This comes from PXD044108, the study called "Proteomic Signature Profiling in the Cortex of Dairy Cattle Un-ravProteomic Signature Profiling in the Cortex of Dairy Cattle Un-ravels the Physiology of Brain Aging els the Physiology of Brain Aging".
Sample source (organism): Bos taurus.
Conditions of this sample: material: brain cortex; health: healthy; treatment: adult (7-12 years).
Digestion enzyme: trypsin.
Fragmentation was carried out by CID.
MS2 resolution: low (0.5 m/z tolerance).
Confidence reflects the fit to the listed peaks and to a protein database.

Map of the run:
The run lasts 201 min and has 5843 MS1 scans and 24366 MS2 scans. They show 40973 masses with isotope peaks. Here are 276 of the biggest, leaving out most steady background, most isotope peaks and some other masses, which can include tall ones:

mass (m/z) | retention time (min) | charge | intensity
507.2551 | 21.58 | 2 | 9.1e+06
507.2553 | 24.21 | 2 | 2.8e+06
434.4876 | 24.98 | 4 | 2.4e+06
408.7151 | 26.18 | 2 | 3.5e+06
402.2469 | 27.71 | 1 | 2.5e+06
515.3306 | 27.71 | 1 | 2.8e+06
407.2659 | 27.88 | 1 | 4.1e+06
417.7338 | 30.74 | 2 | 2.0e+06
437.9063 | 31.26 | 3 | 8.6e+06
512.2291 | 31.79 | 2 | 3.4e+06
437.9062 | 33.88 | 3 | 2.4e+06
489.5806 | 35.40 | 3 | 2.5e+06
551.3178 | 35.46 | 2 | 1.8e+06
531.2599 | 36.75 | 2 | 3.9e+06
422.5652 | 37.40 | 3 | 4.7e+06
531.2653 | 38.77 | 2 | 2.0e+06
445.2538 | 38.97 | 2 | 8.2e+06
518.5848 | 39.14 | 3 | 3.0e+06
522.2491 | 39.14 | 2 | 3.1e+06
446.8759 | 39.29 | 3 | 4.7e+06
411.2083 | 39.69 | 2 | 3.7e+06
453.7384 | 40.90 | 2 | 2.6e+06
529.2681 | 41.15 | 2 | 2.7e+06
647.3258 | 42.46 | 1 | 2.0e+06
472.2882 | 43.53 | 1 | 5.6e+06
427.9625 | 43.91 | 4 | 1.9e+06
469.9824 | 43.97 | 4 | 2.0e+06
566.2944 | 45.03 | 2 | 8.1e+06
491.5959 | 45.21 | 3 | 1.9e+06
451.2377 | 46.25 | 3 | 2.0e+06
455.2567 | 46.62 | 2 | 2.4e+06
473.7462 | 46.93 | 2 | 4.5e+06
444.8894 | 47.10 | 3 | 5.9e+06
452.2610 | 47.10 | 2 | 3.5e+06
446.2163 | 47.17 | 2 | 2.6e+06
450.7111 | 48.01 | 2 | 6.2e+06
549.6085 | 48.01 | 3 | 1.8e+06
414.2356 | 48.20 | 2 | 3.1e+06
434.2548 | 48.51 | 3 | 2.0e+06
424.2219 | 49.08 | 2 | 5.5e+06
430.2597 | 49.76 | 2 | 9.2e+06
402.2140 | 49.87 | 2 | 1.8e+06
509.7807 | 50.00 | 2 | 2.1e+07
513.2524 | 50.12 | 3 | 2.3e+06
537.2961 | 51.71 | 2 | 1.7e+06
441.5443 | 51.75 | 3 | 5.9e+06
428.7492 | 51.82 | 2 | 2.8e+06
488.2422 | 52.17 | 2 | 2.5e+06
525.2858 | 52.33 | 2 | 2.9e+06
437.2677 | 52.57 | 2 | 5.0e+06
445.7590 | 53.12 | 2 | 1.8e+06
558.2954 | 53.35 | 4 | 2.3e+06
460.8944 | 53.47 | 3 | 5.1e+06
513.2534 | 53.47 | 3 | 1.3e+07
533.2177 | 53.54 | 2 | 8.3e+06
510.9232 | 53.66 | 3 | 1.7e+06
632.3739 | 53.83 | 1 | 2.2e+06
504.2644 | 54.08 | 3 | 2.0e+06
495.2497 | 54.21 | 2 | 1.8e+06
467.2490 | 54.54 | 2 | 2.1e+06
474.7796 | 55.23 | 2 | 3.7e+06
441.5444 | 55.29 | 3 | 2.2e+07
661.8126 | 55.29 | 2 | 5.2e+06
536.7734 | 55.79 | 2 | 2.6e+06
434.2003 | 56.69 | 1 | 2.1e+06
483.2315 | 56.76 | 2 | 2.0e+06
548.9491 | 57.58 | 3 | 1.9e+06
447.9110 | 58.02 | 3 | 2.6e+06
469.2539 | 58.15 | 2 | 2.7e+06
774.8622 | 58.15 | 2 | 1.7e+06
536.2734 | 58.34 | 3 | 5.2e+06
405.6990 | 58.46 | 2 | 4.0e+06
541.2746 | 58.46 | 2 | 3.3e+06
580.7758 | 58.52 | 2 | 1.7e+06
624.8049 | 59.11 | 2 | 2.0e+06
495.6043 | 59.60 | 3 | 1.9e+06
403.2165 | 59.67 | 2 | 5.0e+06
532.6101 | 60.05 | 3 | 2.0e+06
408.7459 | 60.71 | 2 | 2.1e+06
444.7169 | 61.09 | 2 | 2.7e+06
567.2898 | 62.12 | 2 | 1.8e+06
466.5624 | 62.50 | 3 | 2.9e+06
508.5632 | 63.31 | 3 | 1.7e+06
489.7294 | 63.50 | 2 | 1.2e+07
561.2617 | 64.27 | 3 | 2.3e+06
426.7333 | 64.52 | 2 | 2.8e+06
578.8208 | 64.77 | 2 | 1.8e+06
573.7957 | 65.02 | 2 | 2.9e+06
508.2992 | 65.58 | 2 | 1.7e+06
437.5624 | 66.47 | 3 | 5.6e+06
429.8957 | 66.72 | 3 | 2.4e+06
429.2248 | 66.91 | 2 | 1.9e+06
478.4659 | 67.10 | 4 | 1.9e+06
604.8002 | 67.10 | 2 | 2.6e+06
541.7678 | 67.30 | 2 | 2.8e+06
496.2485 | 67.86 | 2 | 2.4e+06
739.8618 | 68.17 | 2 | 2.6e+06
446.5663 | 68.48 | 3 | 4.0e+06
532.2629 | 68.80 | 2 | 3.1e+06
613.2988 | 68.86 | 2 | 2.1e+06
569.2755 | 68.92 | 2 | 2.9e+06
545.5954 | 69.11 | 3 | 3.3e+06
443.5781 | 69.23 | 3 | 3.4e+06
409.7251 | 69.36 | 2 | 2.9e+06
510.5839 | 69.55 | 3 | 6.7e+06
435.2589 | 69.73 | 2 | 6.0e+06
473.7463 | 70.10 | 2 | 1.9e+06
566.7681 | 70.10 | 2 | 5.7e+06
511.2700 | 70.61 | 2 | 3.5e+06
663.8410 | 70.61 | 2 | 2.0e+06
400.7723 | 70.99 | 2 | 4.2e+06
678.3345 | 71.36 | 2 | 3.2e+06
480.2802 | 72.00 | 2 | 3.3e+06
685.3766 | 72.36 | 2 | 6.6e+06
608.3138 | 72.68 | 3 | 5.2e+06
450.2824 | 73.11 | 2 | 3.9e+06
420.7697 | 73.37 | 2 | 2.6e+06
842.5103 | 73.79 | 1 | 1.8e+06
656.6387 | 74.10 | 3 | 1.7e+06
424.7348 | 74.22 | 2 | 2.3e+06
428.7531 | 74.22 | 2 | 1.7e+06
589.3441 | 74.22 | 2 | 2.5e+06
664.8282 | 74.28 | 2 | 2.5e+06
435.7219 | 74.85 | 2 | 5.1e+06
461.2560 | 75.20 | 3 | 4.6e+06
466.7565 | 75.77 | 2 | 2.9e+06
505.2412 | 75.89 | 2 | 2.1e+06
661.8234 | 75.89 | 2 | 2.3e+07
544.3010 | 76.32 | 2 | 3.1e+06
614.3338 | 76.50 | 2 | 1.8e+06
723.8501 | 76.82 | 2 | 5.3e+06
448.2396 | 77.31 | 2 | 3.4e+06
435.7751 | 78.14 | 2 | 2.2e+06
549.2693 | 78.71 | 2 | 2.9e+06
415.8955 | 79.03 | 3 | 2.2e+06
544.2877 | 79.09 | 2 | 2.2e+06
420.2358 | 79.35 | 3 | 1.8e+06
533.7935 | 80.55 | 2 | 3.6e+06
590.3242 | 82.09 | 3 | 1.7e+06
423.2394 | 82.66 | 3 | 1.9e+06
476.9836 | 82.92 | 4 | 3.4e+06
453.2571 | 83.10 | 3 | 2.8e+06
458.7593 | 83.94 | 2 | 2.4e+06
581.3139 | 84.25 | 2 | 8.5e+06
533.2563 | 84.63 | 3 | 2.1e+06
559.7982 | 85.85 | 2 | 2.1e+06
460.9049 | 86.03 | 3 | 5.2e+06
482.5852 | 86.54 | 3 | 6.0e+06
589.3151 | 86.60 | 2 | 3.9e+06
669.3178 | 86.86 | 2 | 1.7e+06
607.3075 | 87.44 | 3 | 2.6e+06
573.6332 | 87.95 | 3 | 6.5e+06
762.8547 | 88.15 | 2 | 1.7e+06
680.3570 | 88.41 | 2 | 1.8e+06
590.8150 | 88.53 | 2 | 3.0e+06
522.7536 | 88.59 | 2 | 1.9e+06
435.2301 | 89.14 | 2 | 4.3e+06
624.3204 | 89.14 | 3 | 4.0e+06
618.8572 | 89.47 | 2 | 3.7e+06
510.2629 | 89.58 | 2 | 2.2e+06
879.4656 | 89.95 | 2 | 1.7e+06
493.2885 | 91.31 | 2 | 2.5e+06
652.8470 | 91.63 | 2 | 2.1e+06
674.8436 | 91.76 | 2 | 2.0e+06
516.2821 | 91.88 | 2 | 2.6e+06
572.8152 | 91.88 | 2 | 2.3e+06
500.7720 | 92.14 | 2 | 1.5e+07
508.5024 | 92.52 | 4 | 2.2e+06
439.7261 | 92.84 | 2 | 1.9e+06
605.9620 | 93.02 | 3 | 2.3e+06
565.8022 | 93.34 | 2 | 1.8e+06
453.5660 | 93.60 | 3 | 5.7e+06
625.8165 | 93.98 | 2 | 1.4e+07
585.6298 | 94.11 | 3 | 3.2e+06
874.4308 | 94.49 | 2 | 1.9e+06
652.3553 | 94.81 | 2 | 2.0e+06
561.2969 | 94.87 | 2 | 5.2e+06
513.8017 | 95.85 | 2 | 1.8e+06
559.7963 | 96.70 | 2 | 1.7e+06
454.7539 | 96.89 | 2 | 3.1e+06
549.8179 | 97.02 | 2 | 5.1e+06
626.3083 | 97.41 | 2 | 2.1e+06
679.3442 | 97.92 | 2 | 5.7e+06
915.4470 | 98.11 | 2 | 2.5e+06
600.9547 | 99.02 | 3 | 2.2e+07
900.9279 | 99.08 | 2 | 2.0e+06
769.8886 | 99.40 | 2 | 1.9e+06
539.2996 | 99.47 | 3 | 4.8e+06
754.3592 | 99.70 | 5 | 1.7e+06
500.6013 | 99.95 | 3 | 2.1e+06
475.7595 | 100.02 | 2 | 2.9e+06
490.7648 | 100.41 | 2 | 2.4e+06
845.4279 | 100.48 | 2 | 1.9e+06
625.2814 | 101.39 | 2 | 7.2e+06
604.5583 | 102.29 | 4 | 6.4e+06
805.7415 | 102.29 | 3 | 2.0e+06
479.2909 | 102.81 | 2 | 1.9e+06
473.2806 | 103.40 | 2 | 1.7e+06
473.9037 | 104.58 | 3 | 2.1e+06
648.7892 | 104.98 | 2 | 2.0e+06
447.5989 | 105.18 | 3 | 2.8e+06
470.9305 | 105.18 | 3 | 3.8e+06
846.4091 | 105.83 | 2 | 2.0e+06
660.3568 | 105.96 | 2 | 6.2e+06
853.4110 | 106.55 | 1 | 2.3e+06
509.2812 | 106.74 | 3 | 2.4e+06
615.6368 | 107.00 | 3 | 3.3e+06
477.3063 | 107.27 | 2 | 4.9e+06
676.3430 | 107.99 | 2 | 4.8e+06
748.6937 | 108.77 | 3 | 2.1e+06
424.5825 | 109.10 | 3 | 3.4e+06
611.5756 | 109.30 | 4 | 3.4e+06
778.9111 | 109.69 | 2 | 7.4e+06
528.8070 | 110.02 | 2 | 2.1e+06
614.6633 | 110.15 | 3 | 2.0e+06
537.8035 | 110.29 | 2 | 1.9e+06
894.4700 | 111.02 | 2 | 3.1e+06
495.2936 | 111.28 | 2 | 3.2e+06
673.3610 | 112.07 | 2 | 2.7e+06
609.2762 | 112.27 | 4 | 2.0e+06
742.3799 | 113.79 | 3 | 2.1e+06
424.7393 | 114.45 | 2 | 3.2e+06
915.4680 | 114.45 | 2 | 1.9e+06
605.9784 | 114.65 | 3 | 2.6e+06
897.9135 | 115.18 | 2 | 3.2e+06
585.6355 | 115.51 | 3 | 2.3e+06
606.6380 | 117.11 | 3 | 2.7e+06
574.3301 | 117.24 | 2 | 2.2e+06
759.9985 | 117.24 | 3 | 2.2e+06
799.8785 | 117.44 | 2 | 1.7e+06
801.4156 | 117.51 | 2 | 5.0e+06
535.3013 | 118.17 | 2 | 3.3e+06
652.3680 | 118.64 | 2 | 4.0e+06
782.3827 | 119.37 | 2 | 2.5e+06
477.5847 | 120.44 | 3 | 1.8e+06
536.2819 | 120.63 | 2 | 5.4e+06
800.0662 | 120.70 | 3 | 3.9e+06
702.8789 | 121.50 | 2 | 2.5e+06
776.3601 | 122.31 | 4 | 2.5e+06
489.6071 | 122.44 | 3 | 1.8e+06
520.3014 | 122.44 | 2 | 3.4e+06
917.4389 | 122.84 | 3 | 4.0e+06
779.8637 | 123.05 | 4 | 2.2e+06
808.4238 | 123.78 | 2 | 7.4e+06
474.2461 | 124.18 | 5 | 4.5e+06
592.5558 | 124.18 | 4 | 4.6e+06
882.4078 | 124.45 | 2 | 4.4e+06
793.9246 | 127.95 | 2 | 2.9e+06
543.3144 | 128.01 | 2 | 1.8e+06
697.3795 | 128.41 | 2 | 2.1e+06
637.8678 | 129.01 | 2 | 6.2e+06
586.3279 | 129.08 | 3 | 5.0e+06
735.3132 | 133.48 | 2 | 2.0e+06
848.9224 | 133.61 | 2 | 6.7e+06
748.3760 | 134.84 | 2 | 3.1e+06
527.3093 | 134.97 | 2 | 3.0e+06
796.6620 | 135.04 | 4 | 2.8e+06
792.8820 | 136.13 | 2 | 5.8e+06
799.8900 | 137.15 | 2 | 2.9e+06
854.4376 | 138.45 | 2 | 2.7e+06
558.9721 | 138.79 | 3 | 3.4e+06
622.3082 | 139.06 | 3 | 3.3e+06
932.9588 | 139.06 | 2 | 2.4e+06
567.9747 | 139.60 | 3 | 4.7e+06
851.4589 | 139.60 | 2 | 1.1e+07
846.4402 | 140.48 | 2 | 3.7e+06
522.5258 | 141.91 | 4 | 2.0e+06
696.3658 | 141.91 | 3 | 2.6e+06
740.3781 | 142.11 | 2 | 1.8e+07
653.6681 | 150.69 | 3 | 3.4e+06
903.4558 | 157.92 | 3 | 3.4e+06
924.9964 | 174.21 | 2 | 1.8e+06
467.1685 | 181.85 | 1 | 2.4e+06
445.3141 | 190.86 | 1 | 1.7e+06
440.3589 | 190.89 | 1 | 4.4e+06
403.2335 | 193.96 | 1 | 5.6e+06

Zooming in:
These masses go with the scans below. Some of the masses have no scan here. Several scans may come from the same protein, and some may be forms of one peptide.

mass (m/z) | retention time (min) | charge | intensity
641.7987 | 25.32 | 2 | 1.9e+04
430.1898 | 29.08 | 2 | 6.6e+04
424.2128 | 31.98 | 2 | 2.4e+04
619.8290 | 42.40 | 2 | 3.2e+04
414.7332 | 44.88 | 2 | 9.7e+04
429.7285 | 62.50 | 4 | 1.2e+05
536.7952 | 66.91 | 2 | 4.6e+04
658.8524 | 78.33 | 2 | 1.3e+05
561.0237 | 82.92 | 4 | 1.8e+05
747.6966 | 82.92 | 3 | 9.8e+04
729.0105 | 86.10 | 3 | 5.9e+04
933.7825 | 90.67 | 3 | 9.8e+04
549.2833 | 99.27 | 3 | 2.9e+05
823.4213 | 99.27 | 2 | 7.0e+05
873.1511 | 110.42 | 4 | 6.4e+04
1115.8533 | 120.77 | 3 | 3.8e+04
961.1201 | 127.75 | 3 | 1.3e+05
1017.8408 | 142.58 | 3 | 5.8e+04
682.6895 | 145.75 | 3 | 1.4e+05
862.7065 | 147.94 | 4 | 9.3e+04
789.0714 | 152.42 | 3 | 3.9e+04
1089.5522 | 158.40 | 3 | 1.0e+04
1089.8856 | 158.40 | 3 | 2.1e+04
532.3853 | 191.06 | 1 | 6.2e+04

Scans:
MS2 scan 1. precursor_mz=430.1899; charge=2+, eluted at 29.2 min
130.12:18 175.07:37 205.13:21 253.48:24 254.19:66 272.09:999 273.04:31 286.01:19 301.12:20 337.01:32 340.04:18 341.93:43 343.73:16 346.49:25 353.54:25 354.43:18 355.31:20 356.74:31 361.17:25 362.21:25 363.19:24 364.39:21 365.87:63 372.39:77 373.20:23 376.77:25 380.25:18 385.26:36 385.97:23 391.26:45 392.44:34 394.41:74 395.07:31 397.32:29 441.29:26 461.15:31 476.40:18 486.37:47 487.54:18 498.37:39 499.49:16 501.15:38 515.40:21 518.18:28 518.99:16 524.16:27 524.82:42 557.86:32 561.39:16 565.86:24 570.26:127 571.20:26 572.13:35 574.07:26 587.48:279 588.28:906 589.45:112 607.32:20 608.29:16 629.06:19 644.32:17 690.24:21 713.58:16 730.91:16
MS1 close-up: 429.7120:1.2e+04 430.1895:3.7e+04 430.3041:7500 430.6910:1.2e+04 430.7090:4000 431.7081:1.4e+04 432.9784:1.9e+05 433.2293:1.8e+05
Candidates, best first: {"M[+15.9949]HSSEPR": "80%"}
From: Chromosome 14 open reading frame 39 (C10H14orf39, A0AAA9TYM3), if the peptide is right
Peak identities:
175.07	y1
272.09	y2
588.28	b5
254.19	y2-H2O
441.29	b4-H2O
570.26	b5-H2O
571.20	b5-H2O 13C
589.45	b5 13C

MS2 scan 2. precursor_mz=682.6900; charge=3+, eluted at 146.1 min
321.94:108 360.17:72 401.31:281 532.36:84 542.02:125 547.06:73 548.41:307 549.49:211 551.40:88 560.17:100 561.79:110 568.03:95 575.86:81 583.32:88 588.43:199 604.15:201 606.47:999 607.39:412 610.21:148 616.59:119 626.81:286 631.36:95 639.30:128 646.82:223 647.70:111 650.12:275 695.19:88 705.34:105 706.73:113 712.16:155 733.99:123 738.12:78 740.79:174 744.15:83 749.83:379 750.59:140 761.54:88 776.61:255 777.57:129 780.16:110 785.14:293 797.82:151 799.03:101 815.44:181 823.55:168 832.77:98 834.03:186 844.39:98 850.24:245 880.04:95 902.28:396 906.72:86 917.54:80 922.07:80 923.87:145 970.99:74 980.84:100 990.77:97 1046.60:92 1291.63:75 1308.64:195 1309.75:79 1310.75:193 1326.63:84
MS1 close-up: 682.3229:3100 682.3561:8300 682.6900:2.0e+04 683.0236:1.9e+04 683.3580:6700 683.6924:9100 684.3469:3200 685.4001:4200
Candidates, best first: {"AEELEDQGQTLANVFILR": "99%"}
From: Ephexin-1 (NGEF, Q08DA6)
Peak identities:
401.31	y3
548.41	y4
761.54	y6
1046.60	y9
616.59	y11++
738.12	y13++
923.87	y16++
815.44	b7
551.40	b10++
749.83	b14++
823.55	b15++
880.04	b16++

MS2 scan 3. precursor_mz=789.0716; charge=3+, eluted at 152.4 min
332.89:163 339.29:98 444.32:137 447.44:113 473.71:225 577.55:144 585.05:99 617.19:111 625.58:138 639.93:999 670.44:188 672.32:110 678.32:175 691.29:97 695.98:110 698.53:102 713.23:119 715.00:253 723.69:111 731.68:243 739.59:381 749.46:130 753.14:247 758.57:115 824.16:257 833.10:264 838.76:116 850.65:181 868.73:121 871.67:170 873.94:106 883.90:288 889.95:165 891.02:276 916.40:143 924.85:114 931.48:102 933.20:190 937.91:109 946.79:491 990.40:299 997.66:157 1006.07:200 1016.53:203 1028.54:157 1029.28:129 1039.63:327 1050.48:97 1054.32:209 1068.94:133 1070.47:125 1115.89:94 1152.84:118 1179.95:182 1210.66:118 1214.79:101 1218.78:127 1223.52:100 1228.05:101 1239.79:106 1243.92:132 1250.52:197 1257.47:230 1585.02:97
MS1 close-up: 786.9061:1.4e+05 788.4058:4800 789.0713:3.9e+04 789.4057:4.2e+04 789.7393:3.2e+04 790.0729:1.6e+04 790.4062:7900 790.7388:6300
Candidates, best first: {"LQLEYC[+57.0215]SLTAASC[+57.0215]EPLAAVLR": "90%"}
From: Ribonuclease inhibitor (RNH1, A0AAA9SSX1)
Peak identities:
739.59	y7
868.73	y8
1028.54	y9
1257.47	y12
1006.07	y18++
1250.52	b11
749.46	b13++
1039.63	b19++
990.40	b8-NH3 or b18++

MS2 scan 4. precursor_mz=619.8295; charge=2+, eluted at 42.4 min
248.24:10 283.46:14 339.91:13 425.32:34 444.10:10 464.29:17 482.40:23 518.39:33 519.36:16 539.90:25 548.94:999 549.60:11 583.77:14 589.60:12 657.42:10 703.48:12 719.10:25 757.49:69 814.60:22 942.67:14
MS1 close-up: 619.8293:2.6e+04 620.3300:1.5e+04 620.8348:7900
Candidates, best first: {"AAPGGAGPAAGGSVAK": "90%"}
From: APC membrane recruitment protein 2 (AMER2, A0AAA9S0W9)
Peak identities:
518.39	y6
757.49	y9
814.60	y10
548.94	y14++
425.32	b6
482.40	b7
539.90	y14-H2O++
703.48	b10-H2O

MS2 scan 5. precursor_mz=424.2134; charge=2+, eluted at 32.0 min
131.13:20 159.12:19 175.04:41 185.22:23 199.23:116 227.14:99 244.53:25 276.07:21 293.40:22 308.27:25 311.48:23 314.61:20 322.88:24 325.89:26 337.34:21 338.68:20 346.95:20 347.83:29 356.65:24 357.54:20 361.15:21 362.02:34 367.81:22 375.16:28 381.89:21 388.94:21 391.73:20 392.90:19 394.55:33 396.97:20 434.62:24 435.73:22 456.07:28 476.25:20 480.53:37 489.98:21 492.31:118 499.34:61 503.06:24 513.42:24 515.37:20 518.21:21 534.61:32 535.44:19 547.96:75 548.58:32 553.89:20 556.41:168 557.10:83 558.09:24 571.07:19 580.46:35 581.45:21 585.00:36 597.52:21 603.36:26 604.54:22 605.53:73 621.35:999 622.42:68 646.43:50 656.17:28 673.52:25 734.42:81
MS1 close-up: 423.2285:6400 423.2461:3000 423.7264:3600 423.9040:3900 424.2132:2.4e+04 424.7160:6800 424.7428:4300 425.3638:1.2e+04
Candidates, best first: {"IIEDSDR": "98%"}
From: A-kinase anchor protein 5 (AKAP5, P24275)
Peak identities:
492.31	y4
621.35	y5
734.42	y6
227.14	b2
603.36	y5-H2O
199.23	a2
622.42	y5 13C

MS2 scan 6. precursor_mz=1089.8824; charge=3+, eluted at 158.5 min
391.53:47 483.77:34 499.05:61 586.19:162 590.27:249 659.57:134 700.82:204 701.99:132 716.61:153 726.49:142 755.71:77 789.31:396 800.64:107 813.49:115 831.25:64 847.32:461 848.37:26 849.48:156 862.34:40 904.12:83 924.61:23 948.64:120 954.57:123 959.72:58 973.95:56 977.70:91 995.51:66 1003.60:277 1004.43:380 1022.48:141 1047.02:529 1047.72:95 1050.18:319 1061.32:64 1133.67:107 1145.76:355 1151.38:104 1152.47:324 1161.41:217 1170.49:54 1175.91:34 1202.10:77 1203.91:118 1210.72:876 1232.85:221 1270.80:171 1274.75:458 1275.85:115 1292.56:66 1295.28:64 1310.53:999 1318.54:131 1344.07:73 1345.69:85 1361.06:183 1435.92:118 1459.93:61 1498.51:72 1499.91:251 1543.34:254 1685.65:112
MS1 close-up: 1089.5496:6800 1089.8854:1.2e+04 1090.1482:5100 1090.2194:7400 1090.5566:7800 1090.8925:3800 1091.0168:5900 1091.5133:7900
Candidates, best first: {"GLTDNFAEVQ[+0.9840]VSVVDC[+57.0215]PDLTKEPFTFPIK": "40%", "GLTDNFAEVQVSVVDC[+57.0215]PDLTKEPFTFPIK as its M+1 isotope": "40%"}
Either deamidation, or the instrument picked a heavier isotope.
From: Ester hydrolase C11orf54 homolog (Q2HJH3), if the peptide is right
Peak identities (best match):
849.48	y7
1435.92	y12
847.32	y14++
1003.60	y17++
1047.02	y18++
1161.41	y20++
1210.72	y21++
1274.75	y22++
1310.53	y23++
1145.76	b21++

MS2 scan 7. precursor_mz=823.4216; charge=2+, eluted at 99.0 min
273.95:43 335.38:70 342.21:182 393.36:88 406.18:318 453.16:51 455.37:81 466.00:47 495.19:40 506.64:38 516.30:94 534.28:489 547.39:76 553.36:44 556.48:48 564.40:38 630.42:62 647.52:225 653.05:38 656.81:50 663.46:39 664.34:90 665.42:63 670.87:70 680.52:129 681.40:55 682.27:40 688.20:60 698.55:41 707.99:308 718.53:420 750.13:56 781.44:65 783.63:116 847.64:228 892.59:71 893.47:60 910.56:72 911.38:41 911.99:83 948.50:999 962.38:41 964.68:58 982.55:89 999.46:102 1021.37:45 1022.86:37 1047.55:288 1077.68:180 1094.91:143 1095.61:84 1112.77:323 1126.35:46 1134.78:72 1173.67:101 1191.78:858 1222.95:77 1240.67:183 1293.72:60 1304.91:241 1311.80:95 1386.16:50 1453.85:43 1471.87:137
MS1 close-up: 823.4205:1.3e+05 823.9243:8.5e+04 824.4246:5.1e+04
Candidates, best first: {"VNQIGSVTEAIQAC[+57.0215]R": "99%"}
From: phosphopyruvate hydratase (ENO2, A6QR19)
Peak identities:
335.38	y2
406.18	y3
534.28	y4
647.52	y5
718.53	y6
847.64	y7
948.50	y8
1047.55	y9
1134.78	y10
1191.78	y11
1304.91	y12
653.05	y12++
342.21	b3
455.37	b4
698.55	b7
999.46	b10
1112.77	b11
1240.67	b12
1311.80	b13
1471.87	b14
516.30	y4-H2O
630.42	y5-NH3
1173.67	y11-H2O
707.99	y13-H2O++
495.19	b5-NH3
680.52	b7-H2O
781.44	b8-H2O
910.56	b9-H2O
982.55	b10-NH3
1095.61	b11-NH3
1293.72	b13-H2O
1453.85	b14-H2O
911.38	b9-H2O 13C

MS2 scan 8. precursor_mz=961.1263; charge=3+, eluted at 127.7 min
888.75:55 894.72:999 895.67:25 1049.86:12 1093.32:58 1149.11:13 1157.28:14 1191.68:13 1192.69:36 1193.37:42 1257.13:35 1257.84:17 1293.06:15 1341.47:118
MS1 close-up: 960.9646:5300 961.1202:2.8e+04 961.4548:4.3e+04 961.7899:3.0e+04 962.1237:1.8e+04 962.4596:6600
Candidates, best first: {"AEPAEAQSEEEEIEAQGEYDKLLFR": "90%"}
From: Microtubule-associated protein (MAP2, F1MEW3)
Peak identities:
1093.32	y18++
1192.69	y20++
1257.13	y21++
1341.47	y23++
894.72	y23+++

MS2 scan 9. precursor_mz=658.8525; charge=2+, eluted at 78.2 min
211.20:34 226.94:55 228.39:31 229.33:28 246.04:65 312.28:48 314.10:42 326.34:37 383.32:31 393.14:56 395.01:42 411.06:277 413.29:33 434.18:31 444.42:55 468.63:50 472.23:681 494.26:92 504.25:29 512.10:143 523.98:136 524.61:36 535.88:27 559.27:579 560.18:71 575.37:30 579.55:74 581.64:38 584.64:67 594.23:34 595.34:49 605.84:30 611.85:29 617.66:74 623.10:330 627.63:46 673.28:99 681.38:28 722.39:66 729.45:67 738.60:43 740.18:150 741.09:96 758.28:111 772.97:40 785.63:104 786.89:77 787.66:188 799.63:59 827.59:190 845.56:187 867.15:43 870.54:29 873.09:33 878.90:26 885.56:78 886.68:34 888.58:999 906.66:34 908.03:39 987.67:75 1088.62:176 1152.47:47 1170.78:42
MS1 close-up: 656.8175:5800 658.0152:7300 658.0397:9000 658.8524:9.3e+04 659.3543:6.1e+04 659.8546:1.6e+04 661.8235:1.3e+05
Candidates, best first: {"EVTVTEVSPEVK": "99%"}
From: Microtubule-associated protein (MAP2, F1MEW3)
Peak identities:
472.23	y4
559.27	y5
787.66	y7
888.58	y8
987.67	y9
494.26	y9++
1088.62	y10
758.28	b7
845.56	b8
870.54	y8-H2O
211.20	b2-H2O
312.28	b3-H2O
411.06	b4-H2O
512.10	b5-H2O
827.59	b8-H2O
560.18	y5 13C

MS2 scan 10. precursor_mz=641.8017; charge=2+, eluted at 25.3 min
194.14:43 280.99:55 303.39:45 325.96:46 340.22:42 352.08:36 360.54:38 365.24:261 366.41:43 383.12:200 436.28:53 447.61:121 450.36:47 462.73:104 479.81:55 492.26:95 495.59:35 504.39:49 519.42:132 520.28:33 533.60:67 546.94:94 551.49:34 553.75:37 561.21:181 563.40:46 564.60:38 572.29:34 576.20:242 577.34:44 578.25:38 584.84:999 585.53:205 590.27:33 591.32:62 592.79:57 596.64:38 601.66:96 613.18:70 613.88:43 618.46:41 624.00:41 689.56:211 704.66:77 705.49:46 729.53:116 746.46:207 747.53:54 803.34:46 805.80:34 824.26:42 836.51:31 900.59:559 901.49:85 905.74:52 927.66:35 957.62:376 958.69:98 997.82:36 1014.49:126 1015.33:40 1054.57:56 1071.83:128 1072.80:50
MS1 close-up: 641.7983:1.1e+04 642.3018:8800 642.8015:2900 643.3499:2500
Candidates, best first: {"GGPGGGPGGAGGGSGQR": "99%"}
From: Phosphofurin acidic cluster sorting protein 1 (PACS1, A0AAA9TF84)
Peak identities:
303.39	y2
360.54	y3
447.61	y4
504.39	y5
561.21	y6
618.46	y7
689.56	y8
746.46	y9
900.59	y11
957.62	y12
1014.49	y13
1071.83	y14
584.84	y15++
383.12	b6
836.51	b13
729.53	y9-NH3
1054.57	y14-NH3
194.14	b3-H2O
365.24	b6-H2O
519.42	b8-H2O
576.20	y15-H2O++ or b9-H2O
366.41	b6-H2O 13C
520.28	b8-H2O 13C
747.53	y9 13C
901.49	y11 13C
958.69	y12 13C
1015.33	y13 13C
1072.80	y14 13C

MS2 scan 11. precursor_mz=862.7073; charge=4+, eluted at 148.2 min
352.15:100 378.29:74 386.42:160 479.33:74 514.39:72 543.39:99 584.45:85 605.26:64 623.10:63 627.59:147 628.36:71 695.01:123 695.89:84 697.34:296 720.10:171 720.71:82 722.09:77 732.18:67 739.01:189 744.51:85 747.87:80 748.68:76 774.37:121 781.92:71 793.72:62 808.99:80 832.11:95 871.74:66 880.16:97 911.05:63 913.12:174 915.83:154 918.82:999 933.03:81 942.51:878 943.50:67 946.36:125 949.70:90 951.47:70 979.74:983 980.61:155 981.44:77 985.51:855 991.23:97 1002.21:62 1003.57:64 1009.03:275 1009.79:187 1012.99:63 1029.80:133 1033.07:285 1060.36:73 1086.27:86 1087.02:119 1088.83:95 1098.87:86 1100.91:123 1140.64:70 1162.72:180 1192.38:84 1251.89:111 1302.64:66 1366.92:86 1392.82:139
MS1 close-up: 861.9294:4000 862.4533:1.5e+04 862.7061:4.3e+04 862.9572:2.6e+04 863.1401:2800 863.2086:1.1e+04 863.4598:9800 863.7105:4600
Candidates, best first: {"MGYAAEAPYDAIHVGAAAPVVPQALIDQLKPGGR as its M+1 isotope": "85%"}
From: Protein-L-isoaspartate(D-aspartate) O-methyltransferase (PCMT1, P15246)
Peak identities:
386.42	y4
514.39	y5
627.59	y6
378.29	y7++
584.45	y11++
1392.82	y13
697.34	y13++
880.16	y17++
915.83	y18++
951.47	y19++
979.74	y20++
732.18	y22+++
793.72	y24+++
832.11	y25+++
918.82	y27+++
942.51	y28+++
985.51	y29+++
1009.03	y30+++
352.15	b3
1088.83	y22-H2O++

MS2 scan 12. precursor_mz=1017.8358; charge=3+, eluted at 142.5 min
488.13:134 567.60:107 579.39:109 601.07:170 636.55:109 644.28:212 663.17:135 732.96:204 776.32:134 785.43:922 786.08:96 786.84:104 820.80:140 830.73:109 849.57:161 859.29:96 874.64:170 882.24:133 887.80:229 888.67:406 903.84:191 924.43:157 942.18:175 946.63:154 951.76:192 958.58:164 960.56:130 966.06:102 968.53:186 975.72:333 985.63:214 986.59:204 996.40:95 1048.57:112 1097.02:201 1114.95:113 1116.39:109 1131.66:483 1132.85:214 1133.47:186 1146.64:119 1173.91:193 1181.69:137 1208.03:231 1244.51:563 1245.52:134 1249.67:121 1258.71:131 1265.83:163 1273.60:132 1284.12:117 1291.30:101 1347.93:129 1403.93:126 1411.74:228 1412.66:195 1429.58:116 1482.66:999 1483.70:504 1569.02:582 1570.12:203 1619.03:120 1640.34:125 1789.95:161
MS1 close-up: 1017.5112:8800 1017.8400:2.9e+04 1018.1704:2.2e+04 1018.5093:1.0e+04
Candidates, best first: {"YGKDATNVGDEGGFAPNILEN[+0.9840]SEALELVK": "70%", "YGKDATNVGDEGGFAPNILENSEALELVK as its M+1 isotope": "10%", "YGKDATNVGDEGGFAPN[+0.9840]ILENSEALELVK": "5%"}
From: phosphopyruvate hydratase (ENO2, A6QR19)
Peak identities (best match):
888.67	y8
785.43	y14++
636.55	b6
849.57	b8
1411.74	b14
1482.66	b15
960.56	b19++
1403.93	b27++
985.63	y9-H2O
732.96	b15-H2O++
1181.69	b23-H2O++
951.76	y18++ or b19-H2O++
1412.66	b14 13C
1483.70	b15 13C

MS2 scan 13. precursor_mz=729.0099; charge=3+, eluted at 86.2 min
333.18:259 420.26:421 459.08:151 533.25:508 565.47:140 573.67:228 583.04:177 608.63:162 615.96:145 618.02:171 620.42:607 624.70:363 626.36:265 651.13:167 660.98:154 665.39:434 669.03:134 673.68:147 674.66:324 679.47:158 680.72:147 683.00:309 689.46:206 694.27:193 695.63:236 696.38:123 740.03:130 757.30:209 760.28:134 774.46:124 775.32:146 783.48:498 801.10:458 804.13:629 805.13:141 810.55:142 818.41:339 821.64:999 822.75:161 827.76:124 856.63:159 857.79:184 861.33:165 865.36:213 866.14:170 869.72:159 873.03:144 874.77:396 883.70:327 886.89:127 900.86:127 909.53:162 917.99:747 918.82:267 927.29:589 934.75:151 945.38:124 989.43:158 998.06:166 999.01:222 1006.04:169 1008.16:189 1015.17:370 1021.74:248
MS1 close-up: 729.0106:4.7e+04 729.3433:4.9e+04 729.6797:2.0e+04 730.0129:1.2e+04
Candidates, best first: {"GVSGDRDENSFSLNSSISSAR": "99%"}
From: Microtubule-associated protein (MAP2, F1MEW3)
Peak identities:
333.18	y3
420.26	y4
533.25	y5
620.42	y6
821.64	y8
1021.74	y10
1015.17	y19++
583.04	b11++
626.36	b12++
683.00	b13++
740.03	b14++
783.48	b15++
883.70	b17++
927.29	b18++
689.46	y7-H2O
1006.04	b20++ or y19-H2O++
822.75	y8 13C

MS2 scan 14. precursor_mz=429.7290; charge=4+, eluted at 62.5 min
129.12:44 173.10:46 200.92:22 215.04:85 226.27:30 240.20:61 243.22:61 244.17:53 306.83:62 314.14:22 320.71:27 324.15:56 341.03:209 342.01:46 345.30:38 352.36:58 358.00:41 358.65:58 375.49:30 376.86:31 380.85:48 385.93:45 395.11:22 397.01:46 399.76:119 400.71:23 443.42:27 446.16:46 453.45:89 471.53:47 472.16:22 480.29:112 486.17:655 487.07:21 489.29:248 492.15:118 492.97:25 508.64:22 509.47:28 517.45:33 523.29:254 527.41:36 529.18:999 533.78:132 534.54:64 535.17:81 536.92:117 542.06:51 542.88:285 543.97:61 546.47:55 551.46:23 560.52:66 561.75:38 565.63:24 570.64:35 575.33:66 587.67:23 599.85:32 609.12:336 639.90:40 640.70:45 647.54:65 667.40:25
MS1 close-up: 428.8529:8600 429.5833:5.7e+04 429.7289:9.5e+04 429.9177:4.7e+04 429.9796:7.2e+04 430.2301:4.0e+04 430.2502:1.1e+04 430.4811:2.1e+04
Candidates, best first: {"LEEKPTISDKEAMPK": "99%"}
From: Microtubule-associated protein (MAP2, F1MEW3)
Peak identities:
446.16	y4
575.33	y5
453.45	y8++
609.12	y11++
492.15	y13+++
535.17	y14+++
243.22	b2
529.18	y14-H2O+++
215.04	a2

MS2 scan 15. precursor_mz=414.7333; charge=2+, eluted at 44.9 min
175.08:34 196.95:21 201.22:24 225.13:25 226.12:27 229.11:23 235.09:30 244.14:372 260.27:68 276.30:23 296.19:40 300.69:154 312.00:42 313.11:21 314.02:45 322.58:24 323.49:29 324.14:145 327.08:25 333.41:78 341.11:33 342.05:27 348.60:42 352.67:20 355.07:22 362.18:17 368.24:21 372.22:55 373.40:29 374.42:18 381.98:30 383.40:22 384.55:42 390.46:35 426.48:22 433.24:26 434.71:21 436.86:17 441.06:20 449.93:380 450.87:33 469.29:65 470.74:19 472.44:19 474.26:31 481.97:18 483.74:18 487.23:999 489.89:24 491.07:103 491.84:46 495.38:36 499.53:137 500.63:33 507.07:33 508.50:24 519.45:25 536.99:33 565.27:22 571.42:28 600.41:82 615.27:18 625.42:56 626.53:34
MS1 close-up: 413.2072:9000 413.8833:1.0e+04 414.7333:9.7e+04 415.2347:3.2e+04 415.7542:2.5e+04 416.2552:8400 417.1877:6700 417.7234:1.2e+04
Candidates, best first: {"EVLPSQR": "90%"}
From: SEC14-like protein 2 (SEC14L2, P58875)
Peak identities:
175.08	y1
487.23	y4
244.14	y4++
600.41	y5
300.69	y5++
229.11	b2
469.29	y4-H2O
324.14	b3-H2O
201.22	a2

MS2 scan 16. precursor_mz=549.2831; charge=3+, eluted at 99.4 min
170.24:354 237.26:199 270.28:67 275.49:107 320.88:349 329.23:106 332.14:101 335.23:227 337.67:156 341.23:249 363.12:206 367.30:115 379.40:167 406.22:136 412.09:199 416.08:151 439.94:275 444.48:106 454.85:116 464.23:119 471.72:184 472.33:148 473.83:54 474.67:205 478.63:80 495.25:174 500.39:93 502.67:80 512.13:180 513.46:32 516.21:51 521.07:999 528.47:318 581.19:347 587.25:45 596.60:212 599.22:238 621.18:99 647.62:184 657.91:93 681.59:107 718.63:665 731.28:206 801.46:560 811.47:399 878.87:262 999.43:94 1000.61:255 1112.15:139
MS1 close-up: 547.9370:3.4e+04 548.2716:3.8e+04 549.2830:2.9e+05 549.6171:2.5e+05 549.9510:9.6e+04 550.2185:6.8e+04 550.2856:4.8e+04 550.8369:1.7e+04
The same neutral mass as scan 7, at another charge and at about the same time. Shared peaks include scan 7's b10, y2, y3 and y6.
Candidates, best first: {"VNQIGSVTEAIQAC[+57.0215]R": "99%"}
From: phosphopyruvate hydratase (ENO2, A6QR19)
Peak identities:
335.23	y2
406.22	y3
718.63	y6
474.67	y8++
596.60	y11++
599.22	b6
999.43	b10
500.39	b10++
621.18	b12++
516.21	y4-H2O
587.25	y11-H2O++
495.25	b5-NH3
647.62	b13-H2O++ or y5

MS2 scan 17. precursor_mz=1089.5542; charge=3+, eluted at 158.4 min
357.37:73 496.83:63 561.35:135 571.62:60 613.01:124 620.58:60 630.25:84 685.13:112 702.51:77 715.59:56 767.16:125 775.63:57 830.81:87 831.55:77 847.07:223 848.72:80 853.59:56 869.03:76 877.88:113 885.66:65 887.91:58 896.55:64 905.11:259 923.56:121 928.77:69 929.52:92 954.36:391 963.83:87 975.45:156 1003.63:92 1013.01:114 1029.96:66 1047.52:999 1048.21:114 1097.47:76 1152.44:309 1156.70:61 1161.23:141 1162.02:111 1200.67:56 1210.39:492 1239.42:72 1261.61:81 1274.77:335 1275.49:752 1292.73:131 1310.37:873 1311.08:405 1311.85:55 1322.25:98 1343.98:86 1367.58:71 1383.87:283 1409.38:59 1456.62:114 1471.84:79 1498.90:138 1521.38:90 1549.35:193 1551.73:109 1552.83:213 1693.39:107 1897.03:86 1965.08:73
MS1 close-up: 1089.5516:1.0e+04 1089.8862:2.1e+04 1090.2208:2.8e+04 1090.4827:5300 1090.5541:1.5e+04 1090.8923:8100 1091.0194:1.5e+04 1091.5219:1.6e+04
Candidates, best first: {"GLTDNFAEVQVSVVDC[+57.0215]PDLTKEPFTFPIK": "90%"}
From: Ester hydrolase C11orf54 homolog (Q2HJH3)
Peak identities:
357.37	y3
767.16	y13++
847.07	y14++
954.36	y16++
1003.63	y17++
1047.52	y18++
1210.39	y21++
1274.77	y22++
1310.37	y23++
1383.87	y24++
1261.61	b12
630.25	b6-H2O
702.51	b7-NH3
929.52	b9-H2O
1156.70	b11-H2O
1200.67	b22-H2O++
1551.73	b28-H2O++

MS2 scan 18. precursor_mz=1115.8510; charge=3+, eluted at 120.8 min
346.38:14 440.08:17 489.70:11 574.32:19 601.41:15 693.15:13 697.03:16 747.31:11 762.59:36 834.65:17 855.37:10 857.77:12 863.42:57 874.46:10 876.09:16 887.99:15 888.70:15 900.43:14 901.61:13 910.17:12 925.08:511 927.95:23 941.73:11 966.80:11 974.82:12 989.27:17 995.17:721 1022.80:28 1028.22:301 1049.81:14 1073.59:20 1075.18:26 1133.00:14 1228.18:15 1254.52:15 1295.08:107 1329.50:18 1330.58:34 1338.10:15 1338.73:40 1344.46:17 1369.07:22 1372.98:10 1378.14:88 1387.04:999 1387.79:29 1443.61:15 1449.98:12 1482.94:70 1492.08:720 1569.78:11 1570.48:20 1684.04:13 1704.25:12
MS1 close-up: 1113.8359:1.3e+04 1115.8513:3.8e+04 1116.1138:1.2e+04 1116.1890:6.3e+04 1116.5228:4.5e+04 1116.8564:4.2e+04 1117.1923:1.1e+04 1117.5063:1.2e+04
Candidates, best first: {"YTVPLPSPVQDSENLSGESGSFYEGTDDKAR": "90%"}
From: Microtubule-associated protein (MAP2, F1MEW3)
Peak identities:
762.59	y7
1075.18	y20++
863.42	y24+++
1387.04	y26++
925.08	y26+++
1492.08	y28++
995.17	y28+++
1028.22	y29+++
1482.94	y28-H2O++

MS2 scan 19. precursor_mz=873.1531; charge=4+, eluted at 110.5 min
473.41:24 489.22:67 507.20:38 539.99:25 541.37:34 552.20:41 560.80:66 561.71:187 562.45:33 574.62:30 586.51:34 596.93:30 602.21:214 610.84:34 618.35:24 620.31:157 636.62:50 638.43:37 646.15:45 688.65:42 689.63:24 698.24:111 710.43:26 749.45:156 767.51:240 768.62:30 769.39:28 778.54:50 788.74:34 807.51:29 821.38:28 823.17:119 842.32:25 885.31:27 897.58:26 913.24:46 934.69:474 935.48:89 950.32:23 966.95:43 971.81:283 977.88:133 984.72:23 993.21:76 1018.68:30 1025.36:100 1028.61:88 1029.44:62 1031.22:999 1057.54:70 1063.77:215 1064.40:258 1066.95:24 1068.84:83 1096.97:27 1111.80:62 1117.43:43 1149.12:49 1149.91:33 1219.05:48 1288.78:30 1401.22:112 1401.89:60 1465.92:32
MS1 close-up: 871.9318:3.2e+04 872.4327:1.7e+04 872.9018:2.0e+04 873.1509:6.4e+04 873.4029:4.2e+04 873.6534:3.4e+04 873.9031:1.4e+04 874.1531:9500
Candidates, best first: {"VTVVC[+57.0215]EPEDYAAVASEMQDSDSKDTSLETRR as its M+1 isotope": "85%"}
From: Bifunctional purine biosynthesis protein ATIC (ATIC, Q0VCK0)
Peak identities:
561.71	y4
977.88	y8
698.24	y12++
885.31	y15++
993.21	y17++
1028.61	y18++
1401.22	y25++
934.69	y25+++
1465.92	y26++
1031.22	y27+++
688.65	b6
767.51	b7-H2O
689.63	b6 13C
768.62	b7-H2O 13C

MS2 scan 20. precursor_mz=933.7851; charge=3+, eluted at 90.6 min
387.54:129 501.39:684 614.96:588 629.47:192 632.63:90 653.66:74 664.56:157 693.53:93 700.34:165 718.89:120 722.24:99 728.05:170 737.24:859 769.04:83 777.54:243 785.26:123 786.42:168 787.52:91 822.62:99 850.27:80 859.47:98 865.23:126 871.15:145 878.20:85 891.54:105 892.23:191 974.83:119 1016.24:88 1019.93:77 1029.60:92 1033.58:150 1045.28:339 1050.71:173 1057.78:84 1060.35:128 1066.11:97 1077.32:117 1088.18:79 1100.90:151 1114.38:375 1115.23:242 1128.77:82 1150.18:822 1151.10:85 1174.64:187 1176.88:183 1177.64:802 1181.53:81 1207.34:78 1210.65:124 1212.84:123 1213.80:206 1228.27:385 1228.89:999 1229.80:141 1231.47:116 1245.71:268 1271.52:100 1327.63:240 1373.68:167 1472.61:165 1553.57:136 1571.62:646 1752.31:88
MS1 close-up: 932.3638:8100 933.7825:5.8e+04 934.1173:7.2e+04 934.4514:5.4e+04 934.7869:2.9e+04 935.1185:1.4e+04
Candidates, best first: {"GLSEGQVESSAEAQVVPADSASAGAPQEK": "99%"}
From: Microtubule-associated protein (MAP2, F1MEW3)
Peak identities:
501.39	y4
629.47	y6
700.34	y7
1060.35	y11
1228.89	y13
614.96	y13++
1327.63	y14
664.56	y14++
878.20	y18++
1207.34	y25++
1271.52	y26++
1045.28	b11
1174.64	b12
1245.71	b13
1373.68	b14
1472.61	b15
737.24	b15++
1571.62	b16
786.42	b16++
1050.71	b22++
1150.18	b25++
1210.65	y13-H2O
769.04	y16-H2O++
728.05	b15-H2O++
859.47	a9
1114.38	y23++ or b24++
1229.80	y13 13C

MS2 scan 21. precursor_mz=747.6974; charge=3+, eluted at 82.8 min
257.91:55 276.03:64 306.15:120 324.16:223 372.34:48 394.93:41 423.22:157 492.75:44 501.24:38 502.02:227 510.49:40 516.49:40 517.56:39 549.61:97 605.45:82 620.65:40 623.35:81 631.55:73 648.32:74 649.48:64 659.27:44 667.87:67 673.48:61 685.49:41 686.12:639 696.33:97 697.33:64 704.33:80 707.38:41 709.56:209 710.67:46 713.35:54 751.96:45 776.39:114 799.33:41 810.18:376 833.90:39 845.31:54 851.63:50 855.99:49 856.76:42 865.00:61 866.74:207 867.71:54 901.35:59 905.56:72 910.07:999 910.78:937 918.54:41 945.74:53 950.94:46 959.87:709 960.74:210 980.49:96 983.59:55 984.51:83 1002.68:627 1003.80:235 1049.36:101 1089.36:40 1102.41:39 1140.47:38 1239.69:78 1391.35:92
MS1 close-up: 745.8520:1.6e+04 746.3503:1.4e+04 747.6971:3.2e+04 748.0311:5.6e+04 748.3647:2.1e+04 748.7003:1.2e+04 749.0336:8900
Candidates, best first: {"DAHVSIVEEC[+57.0215]VPEKVSGEEK": "99%"}
From: Microtubule-associated protein (MAP2, F1MEW3)
Peak identities:
648.32	y6
776.39	y7
905.56	y8
1002.68	y9
502.02	y9++
631.55	y11++
696.33	y12++
810.18	y14++
866.74	y15++
910.07	y16++
959.87	y17++
686.12	y18+++
709.56	y19+++
324.16	b3
423.22	b4
623.35	b6
980.49	b9
1140.47	b10
1239.69	b11
983.59	b18++
984.51	y9-H2O
306.15	b3-H2O
704.33	b7-H2O
1003.80	y9 13C

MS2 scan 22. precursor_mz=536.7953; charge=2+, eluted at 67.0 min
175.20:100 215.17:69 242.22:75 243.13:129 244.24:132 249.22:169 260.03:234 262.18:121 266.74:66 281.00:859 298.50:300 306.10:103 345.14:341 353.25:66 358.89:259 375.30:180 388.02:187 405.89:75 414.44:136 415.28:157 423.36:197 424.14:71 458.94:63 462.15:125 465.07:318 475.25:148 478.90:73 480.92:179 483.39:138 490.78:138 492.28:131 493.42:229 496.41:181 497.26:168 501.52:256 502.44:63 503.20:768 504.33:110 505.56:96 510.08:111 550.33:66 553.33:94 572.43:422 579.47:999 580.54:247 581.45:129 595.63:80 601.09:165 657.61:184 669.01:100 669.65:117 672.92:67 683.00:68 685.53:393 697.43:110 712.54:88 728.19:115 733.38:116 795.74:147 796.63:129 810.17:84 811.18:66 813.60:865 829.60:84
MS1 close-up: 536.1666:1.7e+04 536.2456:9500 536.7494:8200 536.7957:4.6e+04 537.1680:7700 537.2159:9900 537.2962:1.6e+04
Candidates, best first: {"MQQLGAVTPK": "99%"}
From: SEC14-like protein 2 (SEC14L2, P58875)
Peak identities:
244.24	y2
345.14	y3
572.43	y6
685.53	y7
813.60	y8
260.03	b2
501.52	b4
829.60	b8
242.22	b2-H2O
243.13	b2-NH3
483.39	b4-H2O
502.44	b4 13C

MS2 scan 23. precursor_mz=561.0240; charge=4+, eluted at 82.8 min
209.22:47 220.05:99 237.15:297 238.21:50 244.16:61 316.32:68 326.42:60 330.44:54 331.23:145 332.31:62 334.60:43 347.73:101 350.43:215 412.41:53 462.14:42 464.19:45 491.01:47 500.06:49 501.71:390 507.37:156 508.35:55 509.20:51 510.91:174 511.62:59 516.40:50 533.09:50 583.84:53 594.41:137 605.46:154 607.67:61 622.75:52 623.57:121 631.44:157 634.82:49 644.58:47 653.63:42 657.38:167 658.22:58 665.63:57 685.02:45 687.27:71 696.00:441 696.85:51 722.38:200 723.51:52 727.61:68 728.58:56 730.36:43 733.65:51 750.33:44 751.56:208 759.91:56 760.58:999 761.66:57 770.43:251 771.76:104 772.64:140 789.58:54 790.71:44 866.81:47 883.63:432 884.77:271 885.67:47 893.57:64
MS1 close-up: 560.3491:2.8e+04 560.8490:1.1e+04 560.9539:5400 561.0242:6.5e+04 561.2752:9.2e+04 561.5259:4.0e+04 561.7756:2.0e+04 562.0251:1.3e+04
The same neutral mass as scan 21, at another charge and at about the same time. Shared peaks include that scan's y9++, y11++ and y12++.
Candidates, best first: {"DAHVSIVEEC[+57.0215]VPEKVSGEEK": "90%"}
From: Microtubule-associated protein (MAP2, F1MEW3)
Peak identities:
462.14	y4
501.71	y9++
631.44	y11++
696.00	y12++
760.58	y13++
507.37	y13+++
722.38	b7
751.56	y13-H2O++
723.51	b7 13C

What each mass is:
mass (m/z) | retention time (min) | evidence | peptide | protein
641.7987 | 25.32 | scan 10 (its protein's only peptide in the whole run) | GGPGGGPGGAGGGSGQR | PACS1 (rests on one peptide)
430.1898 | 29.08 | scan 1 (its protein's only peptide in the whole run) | M[+15.9949]HSSEPR (uncertain) | C10H14orf39, if the peptide is right (rests on one peptide)
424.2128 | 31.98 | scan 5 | IIEDSDR | AKAP5
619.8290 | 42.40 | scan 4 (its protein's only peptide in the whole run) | AAPGGAGPAAGGSVAK | AMER2 (rests on one peptide)
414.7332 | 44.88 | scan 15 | EVLPSQR | SEC14L2
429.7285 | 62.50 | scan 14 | LEEKPTISDKEAMPK | MAP2
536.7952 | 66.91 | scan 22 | MQQLGAVTPK | SEC14L2
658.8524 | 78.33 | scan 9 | EVTVTEVSPEVK | MAP2
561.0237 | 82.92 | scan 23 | DAHVSIVEEC[+57.0215]VPEKVSGEEK | MAP2
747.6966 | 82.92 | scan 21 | DAHVSIVEEC[+57.0215]VPEKVSGEEK | MAP2
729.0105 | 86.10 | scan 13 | GVSGDRDENSFSLNSSISSAR | MAP2
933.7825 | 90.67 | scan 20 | GLSEGQVESSAEAQVVPADSASAGAPQEK | MAP2
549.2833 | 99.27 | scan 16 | VNQIGSVTEAIQAC[+57.0215]R | ENO2
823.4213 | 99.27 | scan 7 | VNQIGSVTEAIQAC[+57.0215]R | ENO2
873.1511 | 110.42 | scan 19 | VTVVC[+57.0215]EPEDYAAVASEMQDSDSKDTSLETRR as its M+1 isotope | ATIC
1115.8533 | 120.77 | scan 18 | YTVPLPSPVQDSENLSGESGSFYEGTDDKAR | MAP2
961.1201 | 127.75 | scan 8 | AEPAEAQSEEEEIEAQGEYDKLLFR | MAP2
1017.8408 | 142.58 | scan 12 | YGKDATNVGDEGGFAPNILEN[+0.9840]SEALELVK (modification uncertain) | ENO2
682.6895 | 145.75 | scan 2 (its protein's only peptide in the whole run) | AEELEDQGQTLANVFILR | NGEF (rests on one peptide)
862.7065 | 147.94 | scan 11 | MGYAAEAPYDAIHVGAAAPVVPQALIDQLKPGGR as its M+1 isotope | PCMT1
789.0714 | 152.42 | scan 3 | LQLEYC[+57.0215]SLTAASC[+57.0215]EPLAAVLR | RNH1
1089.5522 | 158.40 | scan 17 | GLTDNFAEVQVSVVDC[+57.0215]PDLTKEPFTFPIK | Ester hydrolase C11orf54 homolog (Q2HJH3)
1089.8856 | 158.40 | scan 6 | GLTDNFAEVQ[+0.9840]VSVVDC[+57.0215]PDLTKEPFTFPIK (only a guess) | Ester hydrolase C11orf54 homolog (Q2HJH3), if the peptide is right
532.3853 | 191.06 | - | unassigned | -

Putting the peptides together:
- Scans 7, 12 and 16: 2 peptides of phosphopyruvate hydratase (ENO2, A6QR19). These scans cover residues 200-228 and 344-358 of its 434 residues.
- Scans 8, 9, 13, 14, 18, 20, 21 and 23: 7 peptides of Microtubule-associated protein (MAP2, F1MEW3). These scans cover residues 266-294, 298-309, 558-577, 609-623, 1043-1073, 1402-1426 and 1728-1748 of its 2001 residues.
- Scans 15 and 22: 2 peptides of SEC14-like protein 2 (SEC14L2, P58875). These scans cover residues 335-341 and 394-403 of its 403 residues.